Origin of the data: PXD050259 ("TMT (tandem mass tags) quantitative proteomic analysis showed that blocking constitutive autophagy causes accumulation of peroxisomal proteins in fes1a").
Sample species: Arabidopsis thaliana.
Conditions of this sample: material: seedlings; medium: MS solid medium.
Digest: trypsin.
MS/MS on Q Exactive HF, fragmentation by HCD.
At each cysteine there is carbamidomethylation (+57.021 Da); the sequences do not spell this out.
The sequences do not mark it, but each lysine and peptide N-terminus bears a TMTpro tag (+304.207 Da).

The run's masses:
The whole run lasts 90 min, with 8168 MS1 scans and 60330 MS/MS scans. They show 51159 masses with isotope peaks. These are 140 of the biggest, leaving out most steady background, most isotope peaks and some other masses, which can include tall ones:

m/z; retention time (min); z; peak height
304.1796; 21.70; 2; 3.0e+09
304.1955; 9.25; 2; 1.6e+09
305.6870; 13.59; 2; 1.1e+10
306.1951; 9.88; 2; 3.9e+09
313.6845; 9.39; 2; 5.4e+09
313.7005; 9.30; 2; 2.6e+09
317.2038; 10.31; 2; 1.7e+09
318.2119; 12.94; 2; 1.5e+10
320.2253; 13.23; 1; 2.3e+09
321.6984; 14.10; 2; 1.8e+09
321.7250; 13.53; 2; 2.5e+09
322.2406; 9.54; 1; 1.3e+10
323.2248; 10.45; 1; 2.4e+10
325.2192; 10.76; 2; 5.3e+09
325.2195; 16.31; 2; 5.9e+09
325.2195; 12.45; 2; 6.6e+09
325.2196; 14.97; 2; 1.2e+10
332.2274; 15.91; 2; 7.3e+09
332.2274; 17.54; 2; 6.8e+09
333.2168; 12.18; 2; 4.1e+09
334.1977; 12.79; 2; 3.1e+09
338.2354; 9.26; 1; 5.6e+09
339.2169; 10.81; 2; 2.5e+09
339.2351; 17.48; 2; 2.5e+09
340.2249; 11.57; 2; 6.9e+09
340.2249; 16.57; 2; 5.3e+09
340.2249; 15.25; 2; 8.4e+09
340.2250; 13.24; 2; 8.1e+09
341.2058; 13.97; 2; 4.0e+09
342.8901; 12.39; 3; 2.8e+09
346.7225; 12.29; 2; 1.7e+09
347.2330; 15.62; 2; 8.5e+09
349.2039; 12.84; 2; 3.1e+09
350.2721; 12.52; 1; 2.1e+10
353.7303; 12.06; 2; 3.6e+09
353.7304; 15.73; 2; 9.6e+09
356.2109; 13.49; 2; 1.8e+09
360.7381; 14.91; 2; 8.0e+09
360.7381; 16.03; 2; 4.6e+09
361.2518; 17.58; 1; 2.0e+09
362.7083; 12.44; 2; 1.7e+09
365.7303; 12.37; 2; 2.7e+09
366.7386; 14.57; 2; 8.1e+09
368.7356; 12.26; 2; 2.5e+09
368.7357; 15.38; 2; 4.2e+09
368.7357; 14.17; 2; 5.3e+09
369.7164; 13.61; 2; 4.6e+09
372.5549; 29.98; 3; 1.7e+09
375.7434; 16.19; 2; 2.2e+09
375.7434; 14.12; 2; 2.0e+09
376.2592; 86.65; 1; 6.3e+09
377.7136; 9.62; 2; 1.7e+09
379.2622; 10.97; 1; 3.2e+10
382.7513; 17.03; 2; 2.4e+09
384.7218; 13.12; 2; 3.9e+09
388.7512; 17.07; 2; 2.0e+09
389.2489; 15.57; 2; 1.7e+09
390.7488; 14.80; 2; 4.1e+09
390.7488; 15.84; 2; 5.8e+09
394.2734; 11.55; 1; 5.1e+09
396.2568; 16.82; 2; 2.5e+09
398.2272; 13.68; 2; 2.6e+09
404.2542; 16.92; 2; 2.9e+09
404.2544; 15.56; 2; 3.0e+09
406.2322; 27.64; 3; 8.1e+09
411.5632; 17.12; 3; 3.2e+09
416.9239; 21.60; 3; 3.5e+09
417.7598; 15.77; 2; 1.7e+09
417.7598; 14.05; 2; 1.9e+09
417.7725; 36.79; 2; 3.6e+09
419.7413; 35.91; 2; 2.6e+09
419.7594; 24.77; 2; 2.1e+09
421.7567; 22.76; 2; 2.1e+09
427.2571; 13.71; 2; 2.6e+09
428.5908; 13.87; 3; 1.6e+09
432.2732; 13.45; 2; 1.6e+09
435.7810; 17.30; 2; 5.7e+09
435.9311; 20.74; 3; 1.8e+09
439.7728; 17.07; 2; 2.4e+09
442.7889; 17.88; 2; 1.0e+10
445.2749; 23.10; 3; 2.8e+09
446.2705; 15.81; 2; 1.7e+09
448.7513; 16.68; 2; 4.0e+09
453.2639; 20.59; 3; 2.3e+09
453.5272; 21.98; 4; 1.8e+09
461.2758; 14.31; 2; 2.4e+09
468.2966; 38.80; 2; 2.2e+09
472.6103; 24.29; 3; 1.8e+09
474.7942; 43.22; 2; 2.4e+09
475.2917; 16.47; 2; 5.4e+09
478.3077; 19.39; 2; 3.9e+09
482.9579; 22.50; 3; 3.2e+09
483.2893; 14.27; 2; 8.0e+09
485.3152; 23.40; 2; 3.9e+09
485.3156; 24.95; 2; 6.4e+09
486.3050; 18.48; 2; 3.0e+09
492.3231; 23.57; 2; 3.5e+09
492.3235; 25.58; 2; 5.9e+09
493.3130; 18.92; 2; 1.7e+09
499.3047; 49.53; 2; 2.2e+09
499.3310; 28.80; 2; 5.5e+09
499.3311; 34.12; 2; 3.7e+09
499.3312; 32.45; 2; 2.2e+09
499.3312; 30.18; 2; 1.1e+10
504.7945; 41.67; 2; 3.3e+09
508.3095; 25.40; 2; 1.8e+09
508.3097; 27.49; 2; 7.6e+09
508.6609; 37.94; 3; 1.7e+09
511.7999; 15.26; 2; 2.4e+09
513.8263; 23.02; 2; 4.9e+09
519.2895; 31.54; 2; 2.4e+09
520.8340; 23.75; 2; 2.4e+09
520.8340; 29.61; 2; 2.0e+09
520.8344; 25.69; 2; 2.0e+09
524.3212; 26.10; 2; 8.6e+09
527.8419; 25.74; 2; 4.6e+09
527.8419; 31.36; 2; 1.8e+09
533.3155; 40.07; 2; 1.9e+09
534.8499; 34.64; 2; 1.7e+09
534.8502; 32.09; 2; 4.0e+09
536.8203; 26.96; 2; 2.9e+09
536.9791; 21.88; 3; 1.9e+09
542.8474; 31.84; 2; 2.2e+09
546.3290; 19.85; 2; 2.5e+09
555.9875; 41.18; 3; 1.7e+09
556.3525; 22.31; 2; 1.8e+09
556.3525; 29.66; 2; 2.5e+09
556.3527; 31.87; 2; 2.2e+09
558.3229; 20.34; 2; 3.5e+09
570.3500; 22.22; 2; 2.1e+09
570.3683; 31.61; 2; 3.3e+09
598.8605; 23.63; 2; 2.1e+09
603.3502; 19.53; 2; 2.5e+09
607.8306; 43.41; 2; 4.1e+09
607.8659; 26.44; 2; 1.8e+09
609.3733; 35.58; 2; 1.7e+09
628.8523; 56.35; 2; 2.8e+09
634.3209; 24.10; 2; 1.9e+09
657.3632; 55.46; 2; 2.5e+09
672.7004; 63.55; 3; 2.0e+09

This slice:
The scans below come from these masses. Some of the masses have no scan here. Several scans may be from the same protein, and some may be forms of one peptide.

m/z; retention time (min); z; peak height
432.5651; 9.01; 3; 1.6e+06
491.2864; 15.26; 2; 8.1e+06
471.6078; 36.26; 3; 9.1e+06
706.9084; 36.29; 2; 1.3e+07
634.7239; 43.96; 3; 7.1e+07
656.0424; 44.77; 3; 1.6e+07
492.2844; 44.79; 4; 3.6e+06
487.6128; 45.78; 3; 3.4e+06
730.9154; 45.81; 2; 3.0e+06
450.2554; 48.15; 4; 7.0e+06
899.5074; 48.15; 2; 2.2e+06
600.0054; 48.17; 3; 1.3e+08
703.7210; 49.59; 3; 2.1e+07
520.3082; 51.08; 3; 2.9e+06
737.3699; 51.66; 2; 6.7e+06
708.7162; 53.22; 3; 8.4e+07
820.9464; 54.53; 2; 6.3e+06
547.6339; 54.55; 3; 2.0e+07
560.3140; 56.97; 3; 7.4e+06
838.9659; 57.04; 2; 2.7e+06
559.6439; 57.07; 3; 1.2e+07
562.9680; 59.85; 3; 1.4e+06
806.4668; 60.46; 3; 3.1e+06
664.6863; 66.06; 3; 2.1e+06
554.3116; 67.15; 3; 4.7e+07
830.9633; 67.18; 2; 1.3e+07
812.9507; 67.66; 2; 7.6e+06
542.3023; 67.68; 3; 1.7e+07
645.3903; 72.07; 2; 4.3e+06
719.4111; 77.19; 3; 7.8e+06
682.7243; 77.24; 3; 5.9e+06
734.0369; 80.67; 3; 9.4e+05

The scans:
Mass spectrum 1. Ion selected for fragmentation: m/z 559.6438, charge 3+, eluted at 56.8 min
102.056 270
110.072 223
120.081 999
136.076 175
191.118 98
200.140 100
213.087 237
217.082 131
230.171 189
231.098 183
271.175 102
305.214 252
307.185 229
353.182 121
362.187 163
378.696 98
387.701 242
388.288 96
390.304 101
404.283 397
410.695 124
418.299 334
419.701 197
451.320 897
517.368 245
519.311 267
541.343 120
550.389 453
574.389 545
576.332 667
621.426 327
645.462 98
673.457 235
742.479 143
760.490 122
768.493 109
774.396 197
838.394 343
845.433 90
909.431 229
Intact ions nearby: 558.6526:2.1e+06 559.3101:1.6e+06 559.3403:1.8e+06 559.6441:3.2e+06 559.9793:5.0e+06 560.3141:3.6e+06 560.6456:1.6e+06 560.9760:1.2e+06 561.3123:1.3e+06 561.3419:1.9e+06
Top hit: VDGM[Oxidation]DAFAVK, probability 99%
Source protein: Pyruvate dehydrogenase E1 component subunit alpha-1, mitochondrial (E1 ALPHA, P52901)
Identified fragments: [(120.08, "immonium F"), (305.21, "intact tag"), (404.28, "b1"), (451.32, "y1"), (519.31, "b2"), (550.39, "y2"), (576.33, "b3"), (621.43, "y3"), (768.49, "y4"), (774.40, "b5-CH4SO"), (838.39, "b5"), (845.43, "b6-CH4SO"), (909.43, "b6")]

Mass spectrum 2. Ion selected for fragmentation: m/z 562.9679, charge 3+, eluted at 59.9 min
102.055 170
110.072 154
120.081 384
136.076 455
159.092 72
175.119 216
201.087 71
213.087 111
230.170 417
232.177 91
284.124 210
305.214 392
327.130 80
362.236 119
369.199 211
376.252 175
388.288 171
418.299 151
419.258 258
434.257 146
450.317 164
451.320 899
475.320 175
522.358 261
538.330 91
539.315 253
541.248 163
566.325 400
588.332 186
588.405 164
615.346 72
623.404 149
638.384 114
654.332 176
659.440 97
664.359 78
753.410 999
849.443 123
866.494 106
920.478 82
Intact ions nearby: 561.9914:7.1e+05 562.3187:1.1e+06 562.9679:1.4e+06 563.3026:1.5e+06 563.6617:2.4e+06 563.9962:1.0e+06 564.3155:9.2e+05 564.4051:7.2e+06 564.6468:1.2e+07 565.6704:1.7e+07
Top hit: NFPADAILGDGHR, probability 99%
Source protein: Subtilisin-like protease SBT1.6 (SBT1.6, O49607)
Identified fragments: [(110.07, "immonium H"), (120.08, "immonium F"), (175.12, "y1"), (284.12, "internal-PAD"), (305.21, "intact tag"), (369.20, "y3"), (419.26, "b1"), (538.33, "a2"), (541.25, "y5"), (566.33, "b2"), (654.33, "y6"), (849.44, "b5"), (920.48, "b6")]
Another precursor seems to contribute: AYVDIAETAK, 3+, precursor 563.66. Ions: y1 451.32, y2 522.36, b2 539.32, y3 623.40, b3 638.38, b4 753.41, b5 866.49

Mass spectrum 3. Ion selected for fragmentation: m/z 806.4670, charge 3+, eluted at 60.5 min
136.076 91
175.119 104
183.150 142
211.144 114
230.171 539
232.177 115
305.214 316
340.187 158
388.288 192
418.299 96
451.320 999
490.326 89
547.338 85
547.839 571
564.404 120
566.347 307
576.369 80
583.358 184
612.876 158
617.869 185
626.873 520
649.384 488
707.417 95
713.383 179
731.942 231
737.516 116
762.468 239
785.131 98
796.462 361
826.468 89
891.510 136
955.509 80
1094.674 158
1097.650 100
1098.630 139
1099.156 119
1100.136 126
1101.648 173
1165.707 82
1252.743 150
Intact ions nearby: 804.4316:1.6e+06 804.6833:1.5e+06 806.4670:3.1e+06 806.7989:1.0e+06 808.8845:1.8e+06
Top hit: KLEDASPLEIM[Oxidation]DK, probability 99%
Source protein: 5'-adenylylsulfate reductase 2, chloroplastic (APR2, P92981)
Identified fragments: [(183.15, "internal-PL-CO"), (211.14, "internal-PL"), (305.21, "intact tag"), (340.19, "internal-PLE"), (451.32, "y1"), (490.33, "b3++"), (547.84, "b4++"), (566.35, "y2"), (583.36, "b5++"), (617.87, "b6-H2O++"), (626.87, "b6++"), (649.38, "y3-CH4SO"), (713.38, "y3"), (731.94, "b8++"), (737.52, "b1"), (762.47, "y4-CH4SO"), (785.13, "p-CH4SO+++"), (796.46, "b9++"), (826.47, "y4"), (891.51, "y5-CH4SO"), (955.51, "y5"), (1094.67, "b4"), (1101.65, "y7-CH4SO"), (1165.71, "b5"), (1252.74, "b6")]

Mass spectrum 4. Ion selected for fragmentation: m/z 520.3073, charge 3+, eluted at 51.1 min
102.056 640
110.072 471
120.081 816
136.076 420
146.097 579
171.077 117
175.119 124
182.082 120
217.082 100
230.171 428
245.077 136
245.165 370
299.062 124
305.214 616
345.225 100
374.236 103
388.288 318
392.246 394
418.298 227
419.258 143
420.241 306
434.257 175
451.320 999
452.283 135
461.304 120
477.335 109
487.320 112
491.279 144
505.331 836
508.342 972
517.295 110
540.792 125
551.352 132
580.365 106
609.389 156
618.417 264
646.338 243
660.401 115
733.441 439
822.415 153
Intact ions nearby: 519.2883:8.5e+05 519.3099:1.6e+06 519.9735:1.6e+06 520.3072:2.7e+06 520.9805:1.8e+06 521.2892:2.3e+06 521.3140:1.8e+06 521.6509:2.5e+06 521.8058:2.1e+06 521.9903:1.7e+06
Top hit: SLIDESTGK with an M+1 precursor, probability 99%
Source protein: Subtilisin-like protease SBT1.6 (SBT1.6, O49607)
Identified fragments: [(102.06, "immonium E"), (305.21, "intact tag"), (392.25, "b1"), (451.32, "y1"), (477.34, "a2"), (487.32, "b2-H2O"), (505.33, "b2"), (508.34, "y2"), (609.39, "y3"), (618.42, "b3"), (733.44, "b4")]

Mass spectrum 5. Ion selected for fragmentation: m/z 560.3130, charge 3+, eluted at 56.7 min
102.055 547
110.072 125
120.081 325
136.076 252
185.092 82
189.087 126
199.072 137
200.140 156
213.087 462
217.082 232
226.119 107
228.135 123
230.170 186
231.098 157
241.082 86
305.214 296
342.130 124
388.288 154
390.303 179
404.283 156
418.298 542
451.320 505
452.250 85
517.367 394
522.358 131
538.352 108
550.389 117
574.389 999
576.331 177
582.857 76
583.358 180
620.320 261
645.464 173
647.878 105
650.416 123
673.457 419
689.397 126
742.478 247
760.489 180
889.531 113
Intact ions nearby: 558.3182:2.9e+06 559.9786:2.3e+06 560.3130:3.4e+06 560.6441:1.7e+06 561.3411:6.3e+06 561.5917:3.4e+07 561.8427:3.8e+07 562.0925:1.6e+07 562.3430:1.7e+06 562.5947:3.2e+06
Top hit: VDGM[Oxidation]DAFAVK with an M+2 precursor, probability 50%; or none of these, probability 50%
Source protein: Pyruvate dehydrogenase E1 component subunit alpha-1, mitochondrial (E1 ALPHA, P52901), if the peptide is right
Identified fragments: [(120.08, "immonium F"), (305.21, "intact tag"), (404.28, "b1"), (451.32, "y1"), (550.39, "y2"), (576.33, "b3")]

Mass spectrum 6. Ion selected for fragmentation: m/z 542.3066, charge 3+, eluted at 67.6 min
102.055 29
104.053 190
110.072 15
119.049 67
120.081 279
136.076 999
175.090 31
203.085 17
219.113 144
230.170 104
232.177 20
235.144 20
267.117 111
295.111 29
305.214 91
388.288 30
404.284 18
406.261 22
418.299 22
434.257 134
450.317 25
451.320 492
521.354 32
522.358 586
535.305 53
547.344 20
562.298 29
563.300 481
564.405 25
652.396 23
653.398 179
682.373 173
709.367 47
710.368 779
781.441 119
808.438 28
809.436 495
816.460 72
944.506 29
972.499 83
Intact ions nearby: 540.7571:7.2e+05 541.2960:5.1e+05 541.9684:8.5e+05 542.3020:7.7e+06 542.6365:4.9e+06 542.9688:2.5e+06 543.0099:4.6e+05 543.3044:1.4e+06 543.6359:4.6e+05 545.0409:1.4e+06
Top hit: EEFVYMAK, probability 90%
Source protein: 14-3-3-like protein GF14 omega (GRF2, Q01525)
Identified fragments: [(102.06, "immonium E"), (104.05, "immonium M"), (120.08, "immonium F"), (136.08, "immonium Y"), (175.09, "internal-MA-CO"), (203.09, "internal-MA"), (267.12, "internal-YM-CO"), (295.11, "internal-YM"), (305.21, "intact tag"), (406.26, "a1"), (434.26, "b1"), (451.32, "y1"), (522.36, "y2"), (535.31, "a2"), (563.30, "b2"), (653.40, "y3"), (682.37, "a3"), (710.37, "b3"), (781.44, "a4"), (809.44, "b4"), (816.46, "y4"), (944.51, "a5"), (972.50, "b5")]

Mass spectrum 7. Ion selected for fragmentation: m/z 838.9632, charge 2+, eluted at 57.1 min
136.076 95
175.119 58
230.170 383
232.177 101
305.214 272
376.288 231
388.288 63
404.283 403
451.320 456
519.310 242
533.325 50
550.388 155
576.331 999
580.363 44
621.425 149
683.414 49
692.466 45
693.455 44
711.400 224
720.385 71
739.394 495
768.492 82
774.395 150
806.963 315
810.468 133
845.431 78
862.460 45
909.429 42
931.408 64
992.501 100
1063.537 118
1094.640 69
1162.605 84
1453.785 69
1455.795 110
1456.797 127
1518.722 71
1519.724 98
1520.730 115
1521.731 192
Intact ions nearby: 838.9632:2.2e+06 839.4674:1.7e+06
The same neutral mass as scan 1, in a different charge state and at about the same time. The peaks in common include that scan's b1, b2, b3, b6, y1, y2, y3 and y4.
Top hit: VDGM[Oxidation]DAFAVK, probability 99%
Source protein: Pyruvate dehydrogenase E1 component subunit alpha-1, mitochondrial (E1 ALPHA, P52901)
Identified fragments: [(305.21, "intact tag"), (376.29, "a1"), (404.28, "b1"), (451.32, "y1"), (519.31, "b2"), (550.39, "y2"), (576.33, "b3"), (621.43, "y3"), (768.49, "y4"), (774.40, "b5-CH4SO"), (806.96, "p-CH4SO++"), (845.43, "b6-CH4SO"), (909.43, "b6"), (992.50, "b7-CH4SO"), (1063.54, "b8-CH4SO"), (1162.61, "b9-CH4SO")]

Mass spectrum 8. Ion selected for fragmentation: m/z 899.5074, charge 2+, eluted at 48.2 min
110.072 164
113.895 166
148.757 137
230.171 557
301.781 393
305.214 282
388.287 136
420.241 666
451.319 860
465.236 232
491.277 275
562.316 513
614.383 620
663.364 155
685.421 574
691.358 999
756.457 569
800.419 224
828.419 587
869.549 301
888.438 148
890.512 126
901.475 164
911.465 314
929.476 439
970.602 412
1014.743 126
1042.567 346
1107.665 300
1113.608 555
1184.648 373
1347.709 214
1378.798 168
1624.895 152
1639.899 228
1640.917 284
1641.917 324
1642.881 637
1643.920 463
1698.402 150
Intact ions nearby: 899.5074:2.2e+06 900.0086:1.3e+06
Top hit: DAAEHTLAAYK, probability 99%
Source protein: 14-3-3-like protein GF14 omega (GRF2, Q01525)
Identified fragments: [(110.07, "immonium H"), (305.21, "intact tag"), (420.24, "b1"), (451.32, "y1"), (465.24, "b6++"), (491.28, "b2"), (562.32, "b3"), (614.38, "y2"), (663.36, "a4"), (685.42, "y3"), (691.36, "b4"), (756.46, "y4"), (800.42, "a5"), (828.42, "b5"), (869.55, "y5"), (901.48, "a6"), (911.47, "b6-H2O"), (929.48, "b6"), (970.60, "y6")]

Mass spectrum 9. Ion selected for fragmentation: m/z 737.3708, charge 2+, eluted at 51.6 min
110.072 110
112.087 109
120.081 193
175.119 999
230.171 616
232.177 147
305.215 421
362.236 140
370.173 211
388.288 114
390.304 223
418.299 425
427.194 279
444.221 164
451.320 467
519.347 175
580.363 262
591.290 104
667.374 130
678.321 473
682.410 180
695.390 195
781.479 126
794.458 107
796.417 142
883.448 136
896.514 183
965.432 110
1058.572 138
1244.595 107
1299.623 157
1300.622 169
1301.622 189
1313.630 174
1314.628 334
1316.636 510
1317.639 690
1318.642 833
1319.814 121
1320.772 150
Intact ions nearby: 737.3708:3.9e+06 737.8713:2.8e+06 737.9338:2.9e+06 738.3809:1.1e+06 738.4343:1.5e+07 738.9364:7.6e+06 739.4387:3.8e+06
Top hit: GFGTESFGPDR, probability 99%
Source protein: Pyruvate dehydrogenase E1 component subunit alpha-1, mitochondrial (E1 ALPHA, P52901)
Identified fragments: [(112.09, "immonium R-NH3"), (120.08, "immonium F"), (175.12, "y1"), (305.22, "intact tag"), (362.24, "b1"), (370.17, "y3-NH3"), (427.19, "y4-NH3"), (444.22, "y4"), (591.29, "y5"), (667.37, "b4"), (678.32, "y6"), (796.42, "b5"), (883.45, "b6"), (965.43, "y9"), (1299.62, "b10"), (1300.62, "b10 isotope"), (1301.62, "b10 2nd isotope")]

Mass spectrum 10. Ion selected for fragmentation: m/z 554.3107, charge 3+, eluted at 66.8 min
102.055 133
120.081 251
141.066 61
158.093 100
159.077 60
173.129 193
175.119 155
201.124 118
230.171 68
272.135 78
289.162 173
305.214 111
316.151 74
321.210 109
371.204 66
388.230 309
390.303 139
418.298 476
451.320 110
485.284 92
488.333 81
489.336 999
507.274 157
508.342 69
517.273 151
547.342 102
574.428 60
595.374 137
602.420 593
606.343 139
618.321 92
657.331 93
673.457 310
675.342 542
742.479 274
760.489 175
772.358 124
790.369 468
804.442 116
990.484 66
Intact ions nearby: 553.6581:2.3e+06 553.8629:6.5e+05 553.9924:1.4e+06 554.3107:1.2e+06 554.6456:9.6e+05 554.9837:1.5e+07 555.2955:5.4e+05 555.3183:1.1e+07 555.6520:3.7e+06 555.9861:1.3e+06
Top hit: SDVLENLTPNVR, probability 85%; or none of these, probability 15%
Source protein: Nucleosome assembly protein 1;1 (NAP1;1, Q9SZI2)
Identified fragments: [(102.06, "immonium E"), (158.09, "y1-NH3"), (175.12, "y1"), (305.21, "intact tag"), (371.20, "y3-NH3"), (388.23, "y3"), (485.28, "y4"), (507.27, "b2"), (606.34, "b3")]
Another precursor seems to contribute: IAIASLDGTEVGGR, 3+, precursor 554.98. Ions: y3 289.16, b2 489.34, y5 517.27, b3 602.42, y6 618.32, b4 673.46, y7 675.34, b5 760.49, y8 790.37, y10 990.48

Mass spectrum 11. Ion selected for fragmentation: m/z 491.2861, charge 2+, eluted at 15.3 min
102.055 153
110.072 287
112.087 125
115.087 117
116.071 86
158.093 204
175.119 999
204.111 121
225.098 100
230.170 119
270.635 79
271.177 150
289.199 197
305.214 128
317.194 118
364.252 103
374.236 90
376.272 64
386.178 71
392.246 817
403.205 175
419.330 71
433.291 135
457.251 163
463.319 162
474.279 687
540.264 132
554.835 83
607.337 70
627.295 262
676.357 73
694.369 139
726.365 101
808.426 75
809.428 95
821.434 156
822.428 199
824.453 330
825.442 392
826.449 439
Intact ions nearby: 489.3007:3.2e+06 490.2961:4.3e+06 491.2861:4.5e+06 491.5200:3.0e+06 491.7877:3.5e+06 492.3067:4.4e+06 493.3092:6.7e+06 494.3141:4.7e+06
Top hit: ASGSSIR, probability 45%; or TSGGSIR, probability 15%; or ASGSSLR, probability 5%; or none of these, probability 35%
Source protein: Pre-mRNA-splicing factor ATP-dependent RNA helicase DEAH7 (CUV, F4K2E9), if the peptide is right
Identified fragments for the leading candidate: [(112.09, "immonium R-NH3"), (158.09, "y1-NH3"), (175.12, "y1"), (271.18, "y2-NH3"), (305.21, "intact tag"), (607.34, "b4"), (676.36, "b5-H2O"), (694.37, "b5")]

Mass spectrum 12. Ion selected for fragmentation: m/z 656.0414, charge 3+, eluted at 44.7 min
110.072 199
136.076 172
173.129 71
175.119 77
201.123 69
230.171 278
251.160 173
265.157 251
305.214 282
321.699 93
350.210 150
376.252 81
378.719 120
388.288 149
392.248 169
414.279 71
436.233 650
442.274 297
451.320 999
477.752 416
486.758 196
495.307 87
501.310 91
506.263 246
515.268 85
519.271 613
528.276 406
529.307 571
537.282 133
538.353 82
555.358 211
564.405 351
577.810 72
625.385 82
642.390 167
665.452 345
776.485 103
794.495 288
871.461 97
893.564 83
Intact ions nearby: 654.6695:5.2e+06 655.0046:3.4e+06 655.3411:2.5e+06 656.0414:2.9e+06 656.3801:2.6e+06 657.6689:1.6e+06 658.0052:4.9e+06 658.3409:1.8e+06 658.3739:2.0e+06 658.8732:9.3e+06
Top hit: SHLGGDTTVETLK, probability 99%
Source protein: Strigolactone esterase D14 (D14, Q9SQR3)
Identified fragments: [(110.07, "immonium H"), (173.13, "internal-TV-CO"), (201.12, "internal-TV"), (265.16, "b2++"), (305.21, "intact tag"), (321.70, "b3++"), (350.21, "b4++"), (378.72, "b5++"), (392.25, "b1"), (436.23, "b6++"), (451.32, "y1"), (477.75, "b7-H2O++"), (486.76, "b7++"), (501.31, "a2"), (528.28, "b8-H2O++"), (529.31, "b2"), (537.28, "b8++"), (564.41, "y2"), (577.81, "b9-H2O++"), (642.39, "b3"), (665.45, "y3"), (776.49, "y4-H2O"), (794.50, "y4"), (871.46, "b6"), (893.56, "y5")]

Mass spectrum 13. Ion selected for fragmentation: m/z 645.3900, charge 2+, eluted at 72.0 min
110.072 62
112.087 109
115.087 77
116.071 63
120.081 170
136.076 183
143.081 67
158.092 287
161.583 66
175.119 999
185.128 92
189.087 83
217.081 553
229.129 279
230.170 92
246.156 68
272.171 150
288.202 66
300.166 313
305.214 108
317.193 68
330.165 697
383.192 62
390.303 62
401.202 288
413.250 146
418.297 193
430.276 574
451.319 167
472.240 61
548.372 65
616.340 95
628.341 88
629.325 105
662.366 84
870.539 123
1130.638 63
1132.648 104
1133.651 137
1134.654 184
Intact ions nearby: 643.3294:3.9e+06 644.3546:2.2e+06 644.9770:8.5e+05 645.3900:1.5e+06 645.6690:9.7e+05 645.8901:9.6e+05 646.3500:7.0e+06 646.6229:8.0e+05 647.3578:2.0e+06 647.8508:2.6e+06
Top hit: DEILVIQR, probability 40%; or DELLQVIR, probability 20%; or none of these, probability 40%
Different peptides fit this precursor.
Identified fragments for the leading candidate: [(112.09, "immonium R-NH3"), (158.09, "y1-NH3"), (175.12, "y1"), (305.21, "intact tag"), (662.37, "b3"), (870.54, "y7")]

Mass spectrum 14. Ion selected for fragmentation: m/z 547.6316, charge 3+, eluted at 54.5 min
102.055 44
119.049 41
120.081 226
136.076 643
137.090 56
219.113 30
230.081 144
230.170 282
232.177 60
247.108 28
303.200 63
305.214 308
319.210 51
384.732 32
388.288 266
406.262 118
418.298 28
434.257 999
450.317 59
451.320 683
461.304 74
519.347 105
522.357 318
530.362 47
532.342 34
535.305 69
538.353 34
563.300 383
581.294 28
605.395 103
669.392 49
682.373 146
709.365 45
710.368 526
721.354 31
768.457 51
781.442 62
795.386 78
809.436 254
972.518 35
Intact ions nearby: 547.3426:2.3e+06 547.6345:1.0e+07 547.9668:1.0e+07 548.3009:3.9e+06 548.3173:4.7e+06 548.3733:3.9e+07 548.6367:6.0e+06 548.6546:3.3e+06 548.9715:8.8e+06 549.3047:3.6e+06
Compared with scan 6, the neutral mass is about 15.98 Da heavier. Recurring here: that scan's b1, b2, b3, b4, y1 and y2.
Top hit: EEFVYM[Oxidation]AK, probability 99%
Source protein: 14-3-3-like protein GF14 omega (GRF2, Q01525)
Identified fragments: [(102.06, "immonium E"), (120.08, "immonium F"), (136.08, "immonium Y"), (305.21, "intact tag"), (406.26, "a1"), (434.26, "b1"), (451.32, "y1"), (522.36, "y2"), (535.31, "a2"), (563.30, "b2"), (605.40, "y3-CH4SO"), (669.39, "y3"), (682.37, "a3"), (710.37, "b3"), (768.46, "y4-CH4SO"), (781.44, "a4"), (809.44, "b4")]

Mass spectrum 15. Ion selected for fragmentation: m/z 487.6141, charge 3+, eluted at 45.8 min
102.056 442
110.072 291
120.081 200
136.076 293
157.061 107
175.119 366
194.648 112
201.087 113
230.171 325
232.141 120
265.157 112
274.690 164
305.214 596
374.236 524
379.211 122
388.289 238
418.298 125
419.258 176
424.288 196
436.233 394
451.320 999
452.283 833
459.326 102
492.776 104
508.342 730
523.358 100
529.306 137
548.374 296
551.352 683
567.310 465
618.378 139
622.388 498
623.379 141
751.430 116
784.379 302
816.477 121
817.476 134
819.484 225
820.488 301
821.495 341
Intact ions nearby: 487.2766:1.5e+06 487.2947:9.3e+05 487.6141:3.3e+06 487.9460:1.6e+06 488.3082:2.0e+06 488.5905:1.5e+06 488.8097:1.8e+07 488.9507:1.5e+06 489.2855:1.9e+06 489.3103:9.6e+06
Top hit: FVAESDGK, probability 98%
Source protein: Deneddylase (ANU10, Q84TH8)
Identified fragments: [(102.06, "immonium E"), (120.08, "immonium F"), (305.21, "intact tag"), (424.29, "a1"), (451.32, "y1"), (452.28, "b1"), (508.34, "y2"), (523.36, "a2"), (551.35, "b2"), (622.39, "b3"), (751.43, "b4")]

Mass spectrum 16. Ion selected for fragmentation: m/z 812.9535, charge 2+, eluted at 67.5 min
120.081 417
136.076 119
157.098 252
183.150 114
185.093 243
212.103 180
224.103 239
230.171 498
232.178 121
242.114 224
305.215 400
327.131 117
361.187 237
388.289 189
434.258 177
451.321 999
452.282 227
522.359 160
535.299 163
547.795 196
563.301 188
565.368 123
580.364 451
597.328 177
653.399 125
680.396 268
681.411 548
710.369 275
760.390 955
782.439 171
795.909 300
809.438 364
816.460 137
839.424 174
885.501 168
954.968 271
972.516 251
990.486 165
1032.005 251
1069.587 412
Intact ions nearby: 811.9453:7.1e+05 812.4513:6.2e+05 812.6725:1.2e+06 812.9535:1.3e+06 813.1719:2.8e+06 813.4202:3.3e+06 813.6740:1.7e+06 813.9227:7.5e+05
Same neutral mass as scan 6, at another charge and at about the same time. Shared peaks include that scan's b1, b2, b3, b4, y1, y2, y3 and y4.
Top hit: EEFVYMAK, probability 99%
Source protein: 14-3-3-like protein GF14 omega (GRF2, Q01525)
Identified fragments: [(120.08, "immonium F"), (136.08, "immonium Y"), (305.22, "intact tag"), (434.26, "b1"), (451.32, "y1"), (522.36, "y2"), (563.30, "b2"), (653.40, "y3"), (710.37, "b3"), (809.44, "b4"), (816.46, "y4")]

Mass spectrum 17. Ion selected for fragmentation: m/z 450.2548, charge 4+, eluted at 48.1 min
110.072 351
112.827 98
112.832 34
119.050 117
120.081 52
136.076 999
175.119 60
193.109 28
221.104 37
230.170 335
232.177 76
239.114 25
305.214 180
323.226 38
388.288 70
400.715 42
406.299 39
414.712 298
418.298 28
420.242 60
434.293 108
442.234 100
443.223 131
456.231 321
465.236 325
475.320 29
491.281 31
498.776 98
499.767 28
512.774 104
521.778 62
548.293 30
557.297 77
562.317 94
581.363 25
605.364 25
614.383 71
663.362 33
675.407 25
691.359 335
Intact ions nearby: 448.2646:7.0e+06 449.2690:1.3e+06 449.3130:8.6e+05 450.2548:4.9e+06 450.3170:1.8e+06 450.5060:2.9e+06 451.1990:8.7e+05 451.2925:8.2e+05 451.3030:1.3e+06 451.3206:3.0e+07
The same neutral mass as scan 8, in a different charge state and at about the same time. The peaks in common include scan 8's b1, b2, b3, b4, b6++ and y2.
Top hit: DAAEHTLAAYK, probability 99%
Source protein: 14-3-3-like protein GF14 omega (GRF2, Q01525)
Identified fragments: [(110.07, "immonium H"), (136.08, "immonium Y"), (221.10, "internal-HT-H2O"), (239.11, "internal-HT"), (305.21, "intact tag"), (414.71, "b5++"), (420.24, "b1"), (434.29, "y1-NH3"), (456.23, "b6-H2O++"), (465.24, "b6++"), (491.28, "b2"), (512.77, "b7-H2O++"), (521.78, "b7++"), (548.29, "b8-H2O++"), (557.30, "b8++"), (562.32, "b3"), (614.38, "y2"), (663.36, "a4"), (691.36, "b4")]

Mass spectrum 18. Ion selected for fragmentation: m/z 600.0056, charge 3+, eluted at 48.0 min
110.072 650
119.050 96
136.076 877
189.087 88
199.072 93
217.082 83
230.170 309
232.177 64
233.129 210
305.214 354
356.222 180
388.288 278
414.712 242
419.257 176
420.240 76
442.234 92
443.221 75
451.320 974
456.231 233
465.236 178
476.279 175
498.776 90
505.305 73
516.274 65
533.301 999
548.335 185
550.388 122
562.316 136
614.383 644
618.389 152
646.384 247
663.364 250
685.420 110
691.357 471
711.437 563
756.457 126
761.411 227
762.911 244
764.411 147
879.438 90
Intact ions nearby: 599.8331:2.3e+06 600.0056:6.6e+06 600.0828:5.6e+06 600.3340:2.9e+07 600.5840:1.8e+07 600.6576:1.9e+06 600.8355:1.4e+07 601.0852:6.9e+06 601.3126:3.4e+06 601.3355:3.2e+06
Same neutral mass as scan 17, in a different charge state and at about the same time. Shared peaks include scan 17's b1, b3, b4, b5++, b6++ and y2.
Top hit: DAAEHTLAAYK, probability 99%
Source protein: 14-3-3-like protein GF14 omega (GRF2, Q01525)
Identified fragments: [(110.07, "immonium H"), (136.08, "immonium Y"), (305.21, "intact tag"), (414.71, "b5++"), (420.24, "b1"), (451.32, "y1"), (456.23, "b6-H2O++"), (465.24, "b6++"), (562.32, "b3"), (614.38, "y2"), (663.36, "a4"), (685.42, "y3"), (691.36, "b4"), (756.46, "y4")]
Another precursor seems to contribute: NGGIDTDKDYPYK, 4+, precursor 600.34. Ions: b2 476.28, b3 533.30, b4 646.38, y3 711.44, b5 761.41

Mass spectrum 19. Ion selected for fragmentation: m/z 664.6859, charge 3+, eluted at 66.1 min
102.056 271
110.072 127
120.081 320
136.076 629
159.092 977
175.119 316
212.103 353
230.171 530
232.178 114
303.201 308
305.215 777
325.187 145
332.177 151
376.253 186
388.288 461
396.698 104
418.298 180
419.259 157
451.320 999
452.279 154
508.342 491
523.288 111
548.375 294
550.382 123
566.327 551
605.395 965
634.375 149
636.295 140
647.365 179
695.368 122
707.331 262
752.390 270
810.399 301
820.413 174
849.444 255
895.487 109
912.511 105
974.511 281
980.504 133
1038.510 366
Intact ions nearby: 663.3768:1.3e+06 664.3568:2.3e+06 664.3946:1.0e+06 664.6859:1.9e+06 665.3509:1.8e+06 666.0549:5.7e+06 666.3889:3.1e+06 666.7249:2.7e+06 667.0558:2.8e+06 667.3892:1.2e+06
Top hit: AM[Oxidation]GTEIDWYPGK, probability 99%
Source protein: Nucleosome assembly protein 1;1 (NAP1;1, Q9SZI2)
Identified fragments: [(102.06, "immonium E"), (136.08, "immonium Y"), (159.09, "immonium W"), (303.20, "y3++"), (305.22, "intact tag"), (376.25, "b1"), (451.32, "y1"), (508.34, "y2"), (523.29, "b2"), (605.40, "y3"), (810.40, "b5"), (974.51, "b7-CH4SO"), (1038.51, "b7")]

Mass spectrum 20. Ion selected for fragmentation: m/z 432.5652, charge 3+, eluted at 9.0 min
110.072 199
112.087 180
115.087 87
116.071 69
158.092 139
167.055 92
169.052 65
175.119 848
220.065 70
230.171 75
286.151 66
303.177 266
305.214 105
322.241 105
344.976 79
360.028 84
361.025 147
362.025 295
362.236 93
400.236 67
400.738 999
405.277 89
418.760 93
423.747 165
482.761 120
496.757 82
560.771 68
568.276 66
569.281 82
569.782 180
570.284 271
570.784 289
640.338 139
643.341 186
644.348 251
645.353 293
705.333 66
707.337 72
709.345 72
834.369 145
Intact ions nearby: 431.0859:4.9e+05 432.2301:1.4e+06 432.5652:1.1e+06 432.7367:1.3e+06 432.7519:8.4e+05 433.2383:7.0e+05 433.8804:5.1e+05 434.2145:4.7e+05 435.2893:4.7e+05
Top hit: not identified

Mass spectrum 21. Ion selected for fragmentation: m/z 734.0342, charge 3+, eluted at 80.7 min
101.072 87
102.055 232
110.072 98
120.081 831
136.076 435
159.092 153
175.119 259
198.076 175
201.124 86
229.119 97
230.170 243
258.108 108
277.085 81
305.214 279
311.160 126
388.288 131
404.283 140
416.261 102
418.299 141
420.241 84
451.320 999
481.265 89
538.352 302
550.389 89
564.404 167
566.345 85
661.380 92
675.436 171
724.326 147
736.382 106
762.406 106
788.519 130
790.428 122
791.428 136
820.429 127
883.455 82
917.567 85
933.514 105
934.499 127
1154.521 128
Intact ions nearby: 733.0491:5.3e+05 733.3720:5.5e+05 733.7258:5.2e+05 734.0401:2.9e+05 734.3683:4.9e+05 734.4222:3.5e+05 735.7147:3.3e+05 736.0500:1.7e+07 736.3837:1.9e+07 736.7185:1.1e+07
Top hit: DSGCLDSDILAAFDAAVR, probability 90%
Source protein: Subtilisin-like protease SBT1.6 (SBT1.6, O49607)
Identified fragments: [(120.08, "immonium F"), (175.12, "y1"), (258.11, "internal-DAA"), (305.21, "intact tag"), (416.26, "y4"), (420.24, "b1"), (724.33, "b4"), (820.43, "y8"), (933.51, "y9")]

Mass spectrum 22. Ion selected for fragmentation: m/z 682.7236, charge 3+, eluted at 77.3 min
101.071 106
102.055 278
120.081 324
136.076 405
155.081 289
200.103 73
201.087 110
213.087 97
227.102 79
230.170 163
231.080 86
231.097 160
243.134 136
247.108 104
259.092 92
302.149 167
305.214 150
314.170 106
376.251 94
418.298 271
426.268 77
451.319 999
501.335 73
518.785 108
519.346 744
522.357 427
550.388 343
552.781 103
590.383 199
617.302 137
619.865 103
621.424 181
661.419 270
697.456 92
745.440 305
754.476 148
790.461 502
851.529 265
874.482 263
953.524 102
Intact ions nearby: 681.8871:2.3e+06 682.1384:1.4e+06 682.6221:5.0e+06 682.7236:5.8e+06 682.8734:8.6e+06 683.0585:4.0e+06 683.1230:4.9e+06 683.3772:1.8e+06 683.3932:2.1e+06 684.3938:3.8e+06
Top hit: ATLAEYTEELVAK, probability 99%
Source protein: DnaJ protein ERDJ3A (ERDJ3A, Q9SR96)
Identified fragments: [(102.06, "immonium E"), (136.08, "immonium Y"), (305.21, "intact tag"), (314.17, "internal-LAE"), (376.25, "b1"), (451.32, "y1"), (522.36, "y2"), (590.38, "b3"), (621.42, "y3"), (661.42, "b4"), (790.46, "b5"), (953.52, "b6")]

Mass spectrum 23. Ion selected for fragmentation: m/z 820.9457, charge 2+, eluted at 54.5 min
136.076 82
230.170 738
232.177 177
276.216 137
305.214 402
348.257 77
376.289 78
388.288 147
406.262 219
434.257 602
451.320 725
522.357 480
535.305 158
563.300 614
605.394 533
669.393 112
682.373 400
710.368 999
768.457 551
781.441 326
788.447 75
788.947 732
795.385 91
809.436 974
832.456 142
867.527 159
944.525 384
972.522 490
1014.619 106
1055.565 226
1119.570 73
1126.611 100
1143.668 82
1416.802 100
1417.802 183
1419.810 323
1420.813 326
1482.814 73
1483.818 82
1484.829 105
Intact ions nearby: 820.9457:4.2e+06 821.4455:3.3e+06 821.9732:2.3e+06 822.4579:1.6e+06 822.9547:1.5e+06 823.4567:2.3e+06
Same neutral mass as scan 14, in a different charge state and at about the same time. Recurring here: scan 14's b1, b2, b3, b4, y1, y2 and y3.
Top hit: EEFVYM[Oxidation]AK, probability 99%
Source protein: 14-3-3-like protein GF14 omega (GRF2, Q01525)
Identified fragments: [(136.08, "immonium Y"), (305.21, "intact tag"), (406.26, "a1"), (434.26, "b1"), (451.32, "y1"), (522.36, "y2"), (535.31, "a2"), (563.30, "b2"), (605.39, "y3-CH4SO"), (669.39, "y3"), (682.37, "a3"), (710.37, "b3"), (768.46, "y4-CH4SO"), (781.44, "a4"), (788.95, "p-CH4SO++"), (809.44, "b4"), (832.46, "y4"), (867.53, "y5-CH4SO")]

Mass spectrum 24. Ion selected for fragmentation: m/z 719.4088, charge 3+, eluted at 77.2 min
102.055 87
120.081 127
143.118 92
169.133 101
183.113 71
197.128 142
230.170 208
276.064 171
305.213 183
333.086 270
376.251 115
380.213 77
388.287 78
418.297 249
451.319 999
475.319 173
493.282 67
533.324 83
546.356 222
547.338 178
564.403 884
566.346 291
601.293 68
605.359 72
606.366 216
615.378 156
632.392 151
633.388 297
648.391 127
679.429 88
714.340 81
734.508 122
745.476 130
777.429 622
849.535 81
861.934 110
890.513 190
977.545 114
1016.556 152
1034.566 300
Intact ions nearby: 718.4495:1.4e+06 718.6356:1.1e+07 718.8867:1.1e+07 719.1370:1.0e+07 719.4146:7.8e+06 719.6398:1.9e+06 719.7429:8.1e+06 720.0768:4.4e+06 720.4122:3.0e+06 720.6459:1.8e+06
Top hit: IETELSGICDGILK, probability 99%
Source protein: 14-3-3-like protein GF14 omega (GRF2, Q01525)
Identified fragments: [(102.06, "immonium E"), (276.06, "internal-CD"), (305.21, "intact tag"), (333.09, "internal-CDG"), (418.30, "b1"), (451.32, "y1"), (547.34, "b2"), (564.40, "y2"), (648.39, "b3"), (734.51, "y4"), (777.43, "b4"), (849.54, "y5"), (890.51, "b5"), (977.55, "b6"), (1016.56, "b7-H2O"), (1034.57, "b7")]

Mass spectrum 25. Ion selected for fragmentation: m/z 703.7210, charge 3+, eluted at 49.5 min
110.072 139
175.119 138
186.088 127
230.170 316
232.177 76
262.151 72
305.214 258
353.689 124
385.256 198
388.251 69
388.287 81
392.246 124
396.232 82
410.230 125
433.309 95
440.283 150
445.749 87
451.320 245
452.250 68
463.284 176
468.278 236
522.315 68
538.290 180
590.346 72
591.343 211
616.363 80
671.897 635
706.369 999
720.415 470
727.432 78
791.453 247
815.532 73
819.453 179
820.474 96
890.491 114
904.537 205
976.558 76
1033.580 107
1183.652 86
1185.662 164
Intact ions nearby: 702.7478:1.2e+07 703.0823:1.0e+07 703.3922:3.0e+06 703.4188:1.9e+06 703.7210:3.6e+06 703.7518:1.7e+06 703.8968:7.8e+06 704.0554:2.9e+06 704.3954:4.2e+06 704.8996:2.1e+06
Top hit: SAQDIANAELAPTHPIR with an M+1 precursor, probability 99%
Source protein: 14-3-3-like protein GF14 omega (GRF2, Q01525)
Identified fragments: [(110.07, "immonium H"), (175.12, "y1"), (186.09, "internal-AN"), (305.21, "intact tag"), (385.26, "y3"), (392.25, "b1"), (396.23, "y7++"), (463.28, "b2"), (522.32, "y4"), (591.34, "b3"), (706.37, "b4"), (720.42, "y6"), (791.45, "y7"), (819.45, "b5"), (890.49, "b6"), (904.54, "y8"), (1033.58, "y9")]

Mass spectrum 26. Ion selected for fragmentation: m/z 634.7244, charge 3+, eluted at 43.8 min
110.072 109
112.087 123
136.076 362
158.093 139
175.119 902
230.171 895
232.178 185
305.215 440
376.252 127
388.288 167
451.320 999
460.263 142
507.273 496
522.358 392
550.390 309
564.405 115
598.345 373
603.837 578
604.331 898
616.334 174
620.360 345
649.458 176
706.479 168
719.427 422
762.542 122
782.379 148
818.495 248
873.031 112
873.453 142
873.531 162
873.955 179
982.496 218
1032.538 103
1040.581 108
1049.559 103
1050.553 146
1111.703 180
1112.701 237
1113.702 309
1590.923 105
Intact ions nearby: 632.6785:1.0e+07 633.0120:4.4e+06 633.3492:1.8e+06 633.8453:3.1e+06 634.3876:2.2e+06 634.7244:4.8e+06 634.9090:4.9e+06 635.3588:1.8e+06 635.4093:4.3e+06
Top hit: KEVDDAIAK with an M+1 precursor, probability 65%; or none of these, probability 35%
Source protein: Pyruvate dehydrogenase E1 component subunit alpha-1, mitochondrial (E1 ALPHA, P52901), if the peptide is right
Identified fragments: [(305.22, "intact tag"), (451.32, "y1"), (460.26, "y6-NH3++"), (522.36, "y2"), (598.35, "b5++"), (706.48, "y4")]

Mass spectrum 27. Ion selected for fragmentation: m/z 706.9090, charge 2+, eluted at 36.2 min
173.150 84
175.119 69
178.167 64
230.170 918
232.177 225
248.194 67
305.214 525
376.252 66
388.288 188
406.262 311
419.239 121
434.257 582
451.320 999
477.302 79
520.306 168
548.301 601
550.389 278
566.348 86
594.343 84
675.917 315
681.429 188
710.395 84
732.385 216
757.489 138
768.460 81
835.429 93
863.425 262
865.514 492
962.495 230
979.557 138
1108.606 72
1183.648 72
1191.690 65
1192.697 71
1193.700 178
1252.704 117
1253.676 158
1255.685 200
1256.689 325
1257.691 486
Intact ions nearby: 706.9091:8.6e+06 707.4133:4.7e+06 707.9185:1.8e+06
Top hit: ENPSMVK, probability 95%
Source protein: Uricase (At2g26230, O04420)
Identified fragments: [(305.21, "intact tag"), (406.26, "a1"), (434.26, "b1"), (451.32, "y1"), (520.31, "a2"), (548.30, "b2"), (550.39, "y2"), (681.43, "y3"), (732.39, "b4"), (768.46, "y4"), (835.43, "a5"), (863.43, "b5"), (865.51, "y5"), (962.50, "b6"), (979.56, "y6")]

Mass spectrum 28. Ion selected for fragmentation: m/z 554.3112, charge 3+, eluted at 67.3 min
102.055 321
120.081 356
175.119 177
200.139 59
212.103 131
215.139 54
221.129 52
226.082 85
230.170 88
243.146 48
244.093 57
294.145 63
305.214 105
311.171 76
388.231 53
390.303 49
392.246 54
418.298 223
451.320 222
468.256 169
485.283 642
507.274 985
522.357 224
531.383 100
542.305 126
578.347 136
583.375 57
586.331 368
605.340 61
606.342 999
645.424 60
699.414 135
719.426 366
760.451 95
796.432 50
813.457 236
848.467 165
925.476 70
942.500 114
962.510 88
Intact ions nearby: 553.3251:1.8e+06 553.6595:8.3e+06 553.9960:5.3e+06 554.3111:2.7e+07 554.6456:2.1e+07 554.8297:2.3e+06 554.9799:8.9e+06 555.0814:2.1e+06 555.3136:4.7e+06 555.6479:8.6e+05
Same precursor as scan 10. Recurring here: that scan's b2, b3, y1, y3 and y4.
Top hit: SDVLENLTPNVR, probability 99%
Source protein: Nucleosome assembly protein 1;1 (NAP1;1, Q9SZI2)
Identified fragments: [(102.06, "immonium E"), (175.12, "y1"), (212.10, "internal-PN"), (215.14, "internal-LT"), (226.08, "internal-EN-H2O"), (243.15, "y4++"), (244.09, "internal-EN"), (305.21, "intact tag"), (311.17, "internal-PNV"), (388.23, "y3"), (392.25, "b1"), (468.26, "y4-NH3"), (485.28, "y4"), (507.27, "b2"), (578.35, "a3"), (586.33, "y5"), (606.34, "b3"), (699.41, "y6"), (719.43, "b4"), (796.43, "y7-NH3"), (813.46, "y7"), (848.47, "b5"), (925.48, "y8-NH3"), (942.50, "y8"), (962.51, "b6")]

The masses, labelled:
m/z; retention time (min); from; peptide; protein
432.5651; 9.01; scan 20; not assigned; -
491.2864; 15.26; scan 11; ASGSSIR (only a guess); CUV, if the peptide is right
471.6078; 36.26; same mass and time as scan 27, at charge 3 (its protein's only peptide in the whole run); ENPSMVK; At2g26230 (rests on one peptide)
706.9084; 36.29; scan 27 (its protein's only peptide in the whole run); ENPSMVK; At2g26230 (rests on one peptide)
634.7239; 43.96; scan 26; KEVDDAIAK with an M+1 precursor (uncertain); E1 ALPHA, if the peptide is right
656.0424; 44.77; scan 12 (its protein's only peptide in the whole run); SHLGGDTTVETLK; D14 (rests on one peptide)
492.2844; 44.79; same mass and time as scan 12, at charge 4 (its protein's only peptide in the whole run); SHLGGDTTVETLK; D14 (rests on one peptide)
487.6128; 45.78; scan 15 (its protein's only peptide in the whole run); FVAESDGK; ANU10 (rests on one peptide)
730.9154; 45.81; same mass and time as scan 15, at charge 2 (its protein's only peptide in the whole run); FVAESDGK; ANU10 (rests on one peptide)
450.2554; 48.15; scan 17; DAAEHTLAAYK; GRF2
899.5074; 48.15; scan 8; DAAEHTLAAYK; GRF2
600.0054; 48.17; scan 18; DAAEHTLAAYK; GRF2
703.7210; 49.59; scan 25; SAQDIANAELAPTHPIR with an M+1 precursor; GRF2
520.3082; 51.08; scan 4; SLIDESTGK with an M+1 precursor; SBT1.6
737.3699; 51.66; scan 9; GFGTESFGPDR; E1 ALPHA
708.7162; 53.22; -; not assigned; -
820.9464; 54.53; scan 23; EEFVYM[Oxidation]AK; GRF2
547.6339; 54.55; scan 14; EEFVYM[Oxidation]AK; GRF2
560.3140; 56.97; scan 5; VDGM[Oxidation]DAFAVK with an M+2 precursor (uncertain); E1 ALPHA, if the peptide is right
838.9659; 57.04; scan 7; VDGM[Oxidation]DAFAVK; E1 ALPHA
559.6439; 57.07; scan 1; VDGM[Oxidation]DAFAVK; E1 ALPHA
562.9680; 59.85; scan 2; NFPADAILGDGHR; SBT1.6
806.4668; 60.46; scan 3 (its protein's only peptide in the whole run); KLEDASPLEIM[Oxidation]DK; APR2 (rests on one peptide)
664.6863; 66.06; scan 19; AM[Oxidation]GTEIDWYPGK; NAP1;1
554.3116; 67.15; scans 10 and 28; SDVLENLTPNVR; NAP1;1
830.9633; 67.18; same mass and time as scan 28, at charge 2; SDVLENLTPNVR; NAP1;1
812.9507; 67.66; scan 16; EEFVYMAK; GRF2
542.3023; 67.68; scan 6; EEFVYMAK; GRF2
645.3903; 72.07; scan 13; DEILVIQR (only a guess); -
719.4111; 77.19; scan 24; IETELSGICDGILK; GRF2
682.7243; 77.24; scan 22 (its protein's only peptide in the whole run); ATLAEYTEELVAK; ERDJ3A (rests on one peptide)
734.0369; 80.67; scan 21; DSGCLDSDILAAFDAAVR; SBT1.6

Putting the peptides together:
- Scans 1, 7 and 9: 2 peptides of Pyruvate dehydrogenase E1 component subunit alpha-1, mitochondrial (E1 ALPHA, P52901). These scans cover residues 254-263 and 371-381 of its 389 residues. Scans 5 and 26 may belong here too.
- Scans 2, 4 and 21: 3 peptides of Subtilisin-like protease SBT1.6 (SBT1.6, O49607). These scans cover residues 249-266, 337-349 and 580-588 of its 764 residues.
- Scans 6, 8, 14, 16, 17, 18, 23, 24 and 25: 4 peptides of 14-3-3-like protein GF14 omega (GRF2, Q01525). These scans cover residues 6-13, 92-105 and 146-173 of its 259 residues.
- Scans 10, 19 and 28: 2 peptides of Nucleosome assembly protein 1;1 (NAP1;1, Q9SZI2). These scans cover residues 41-52 and 204-215 of its 372 residues.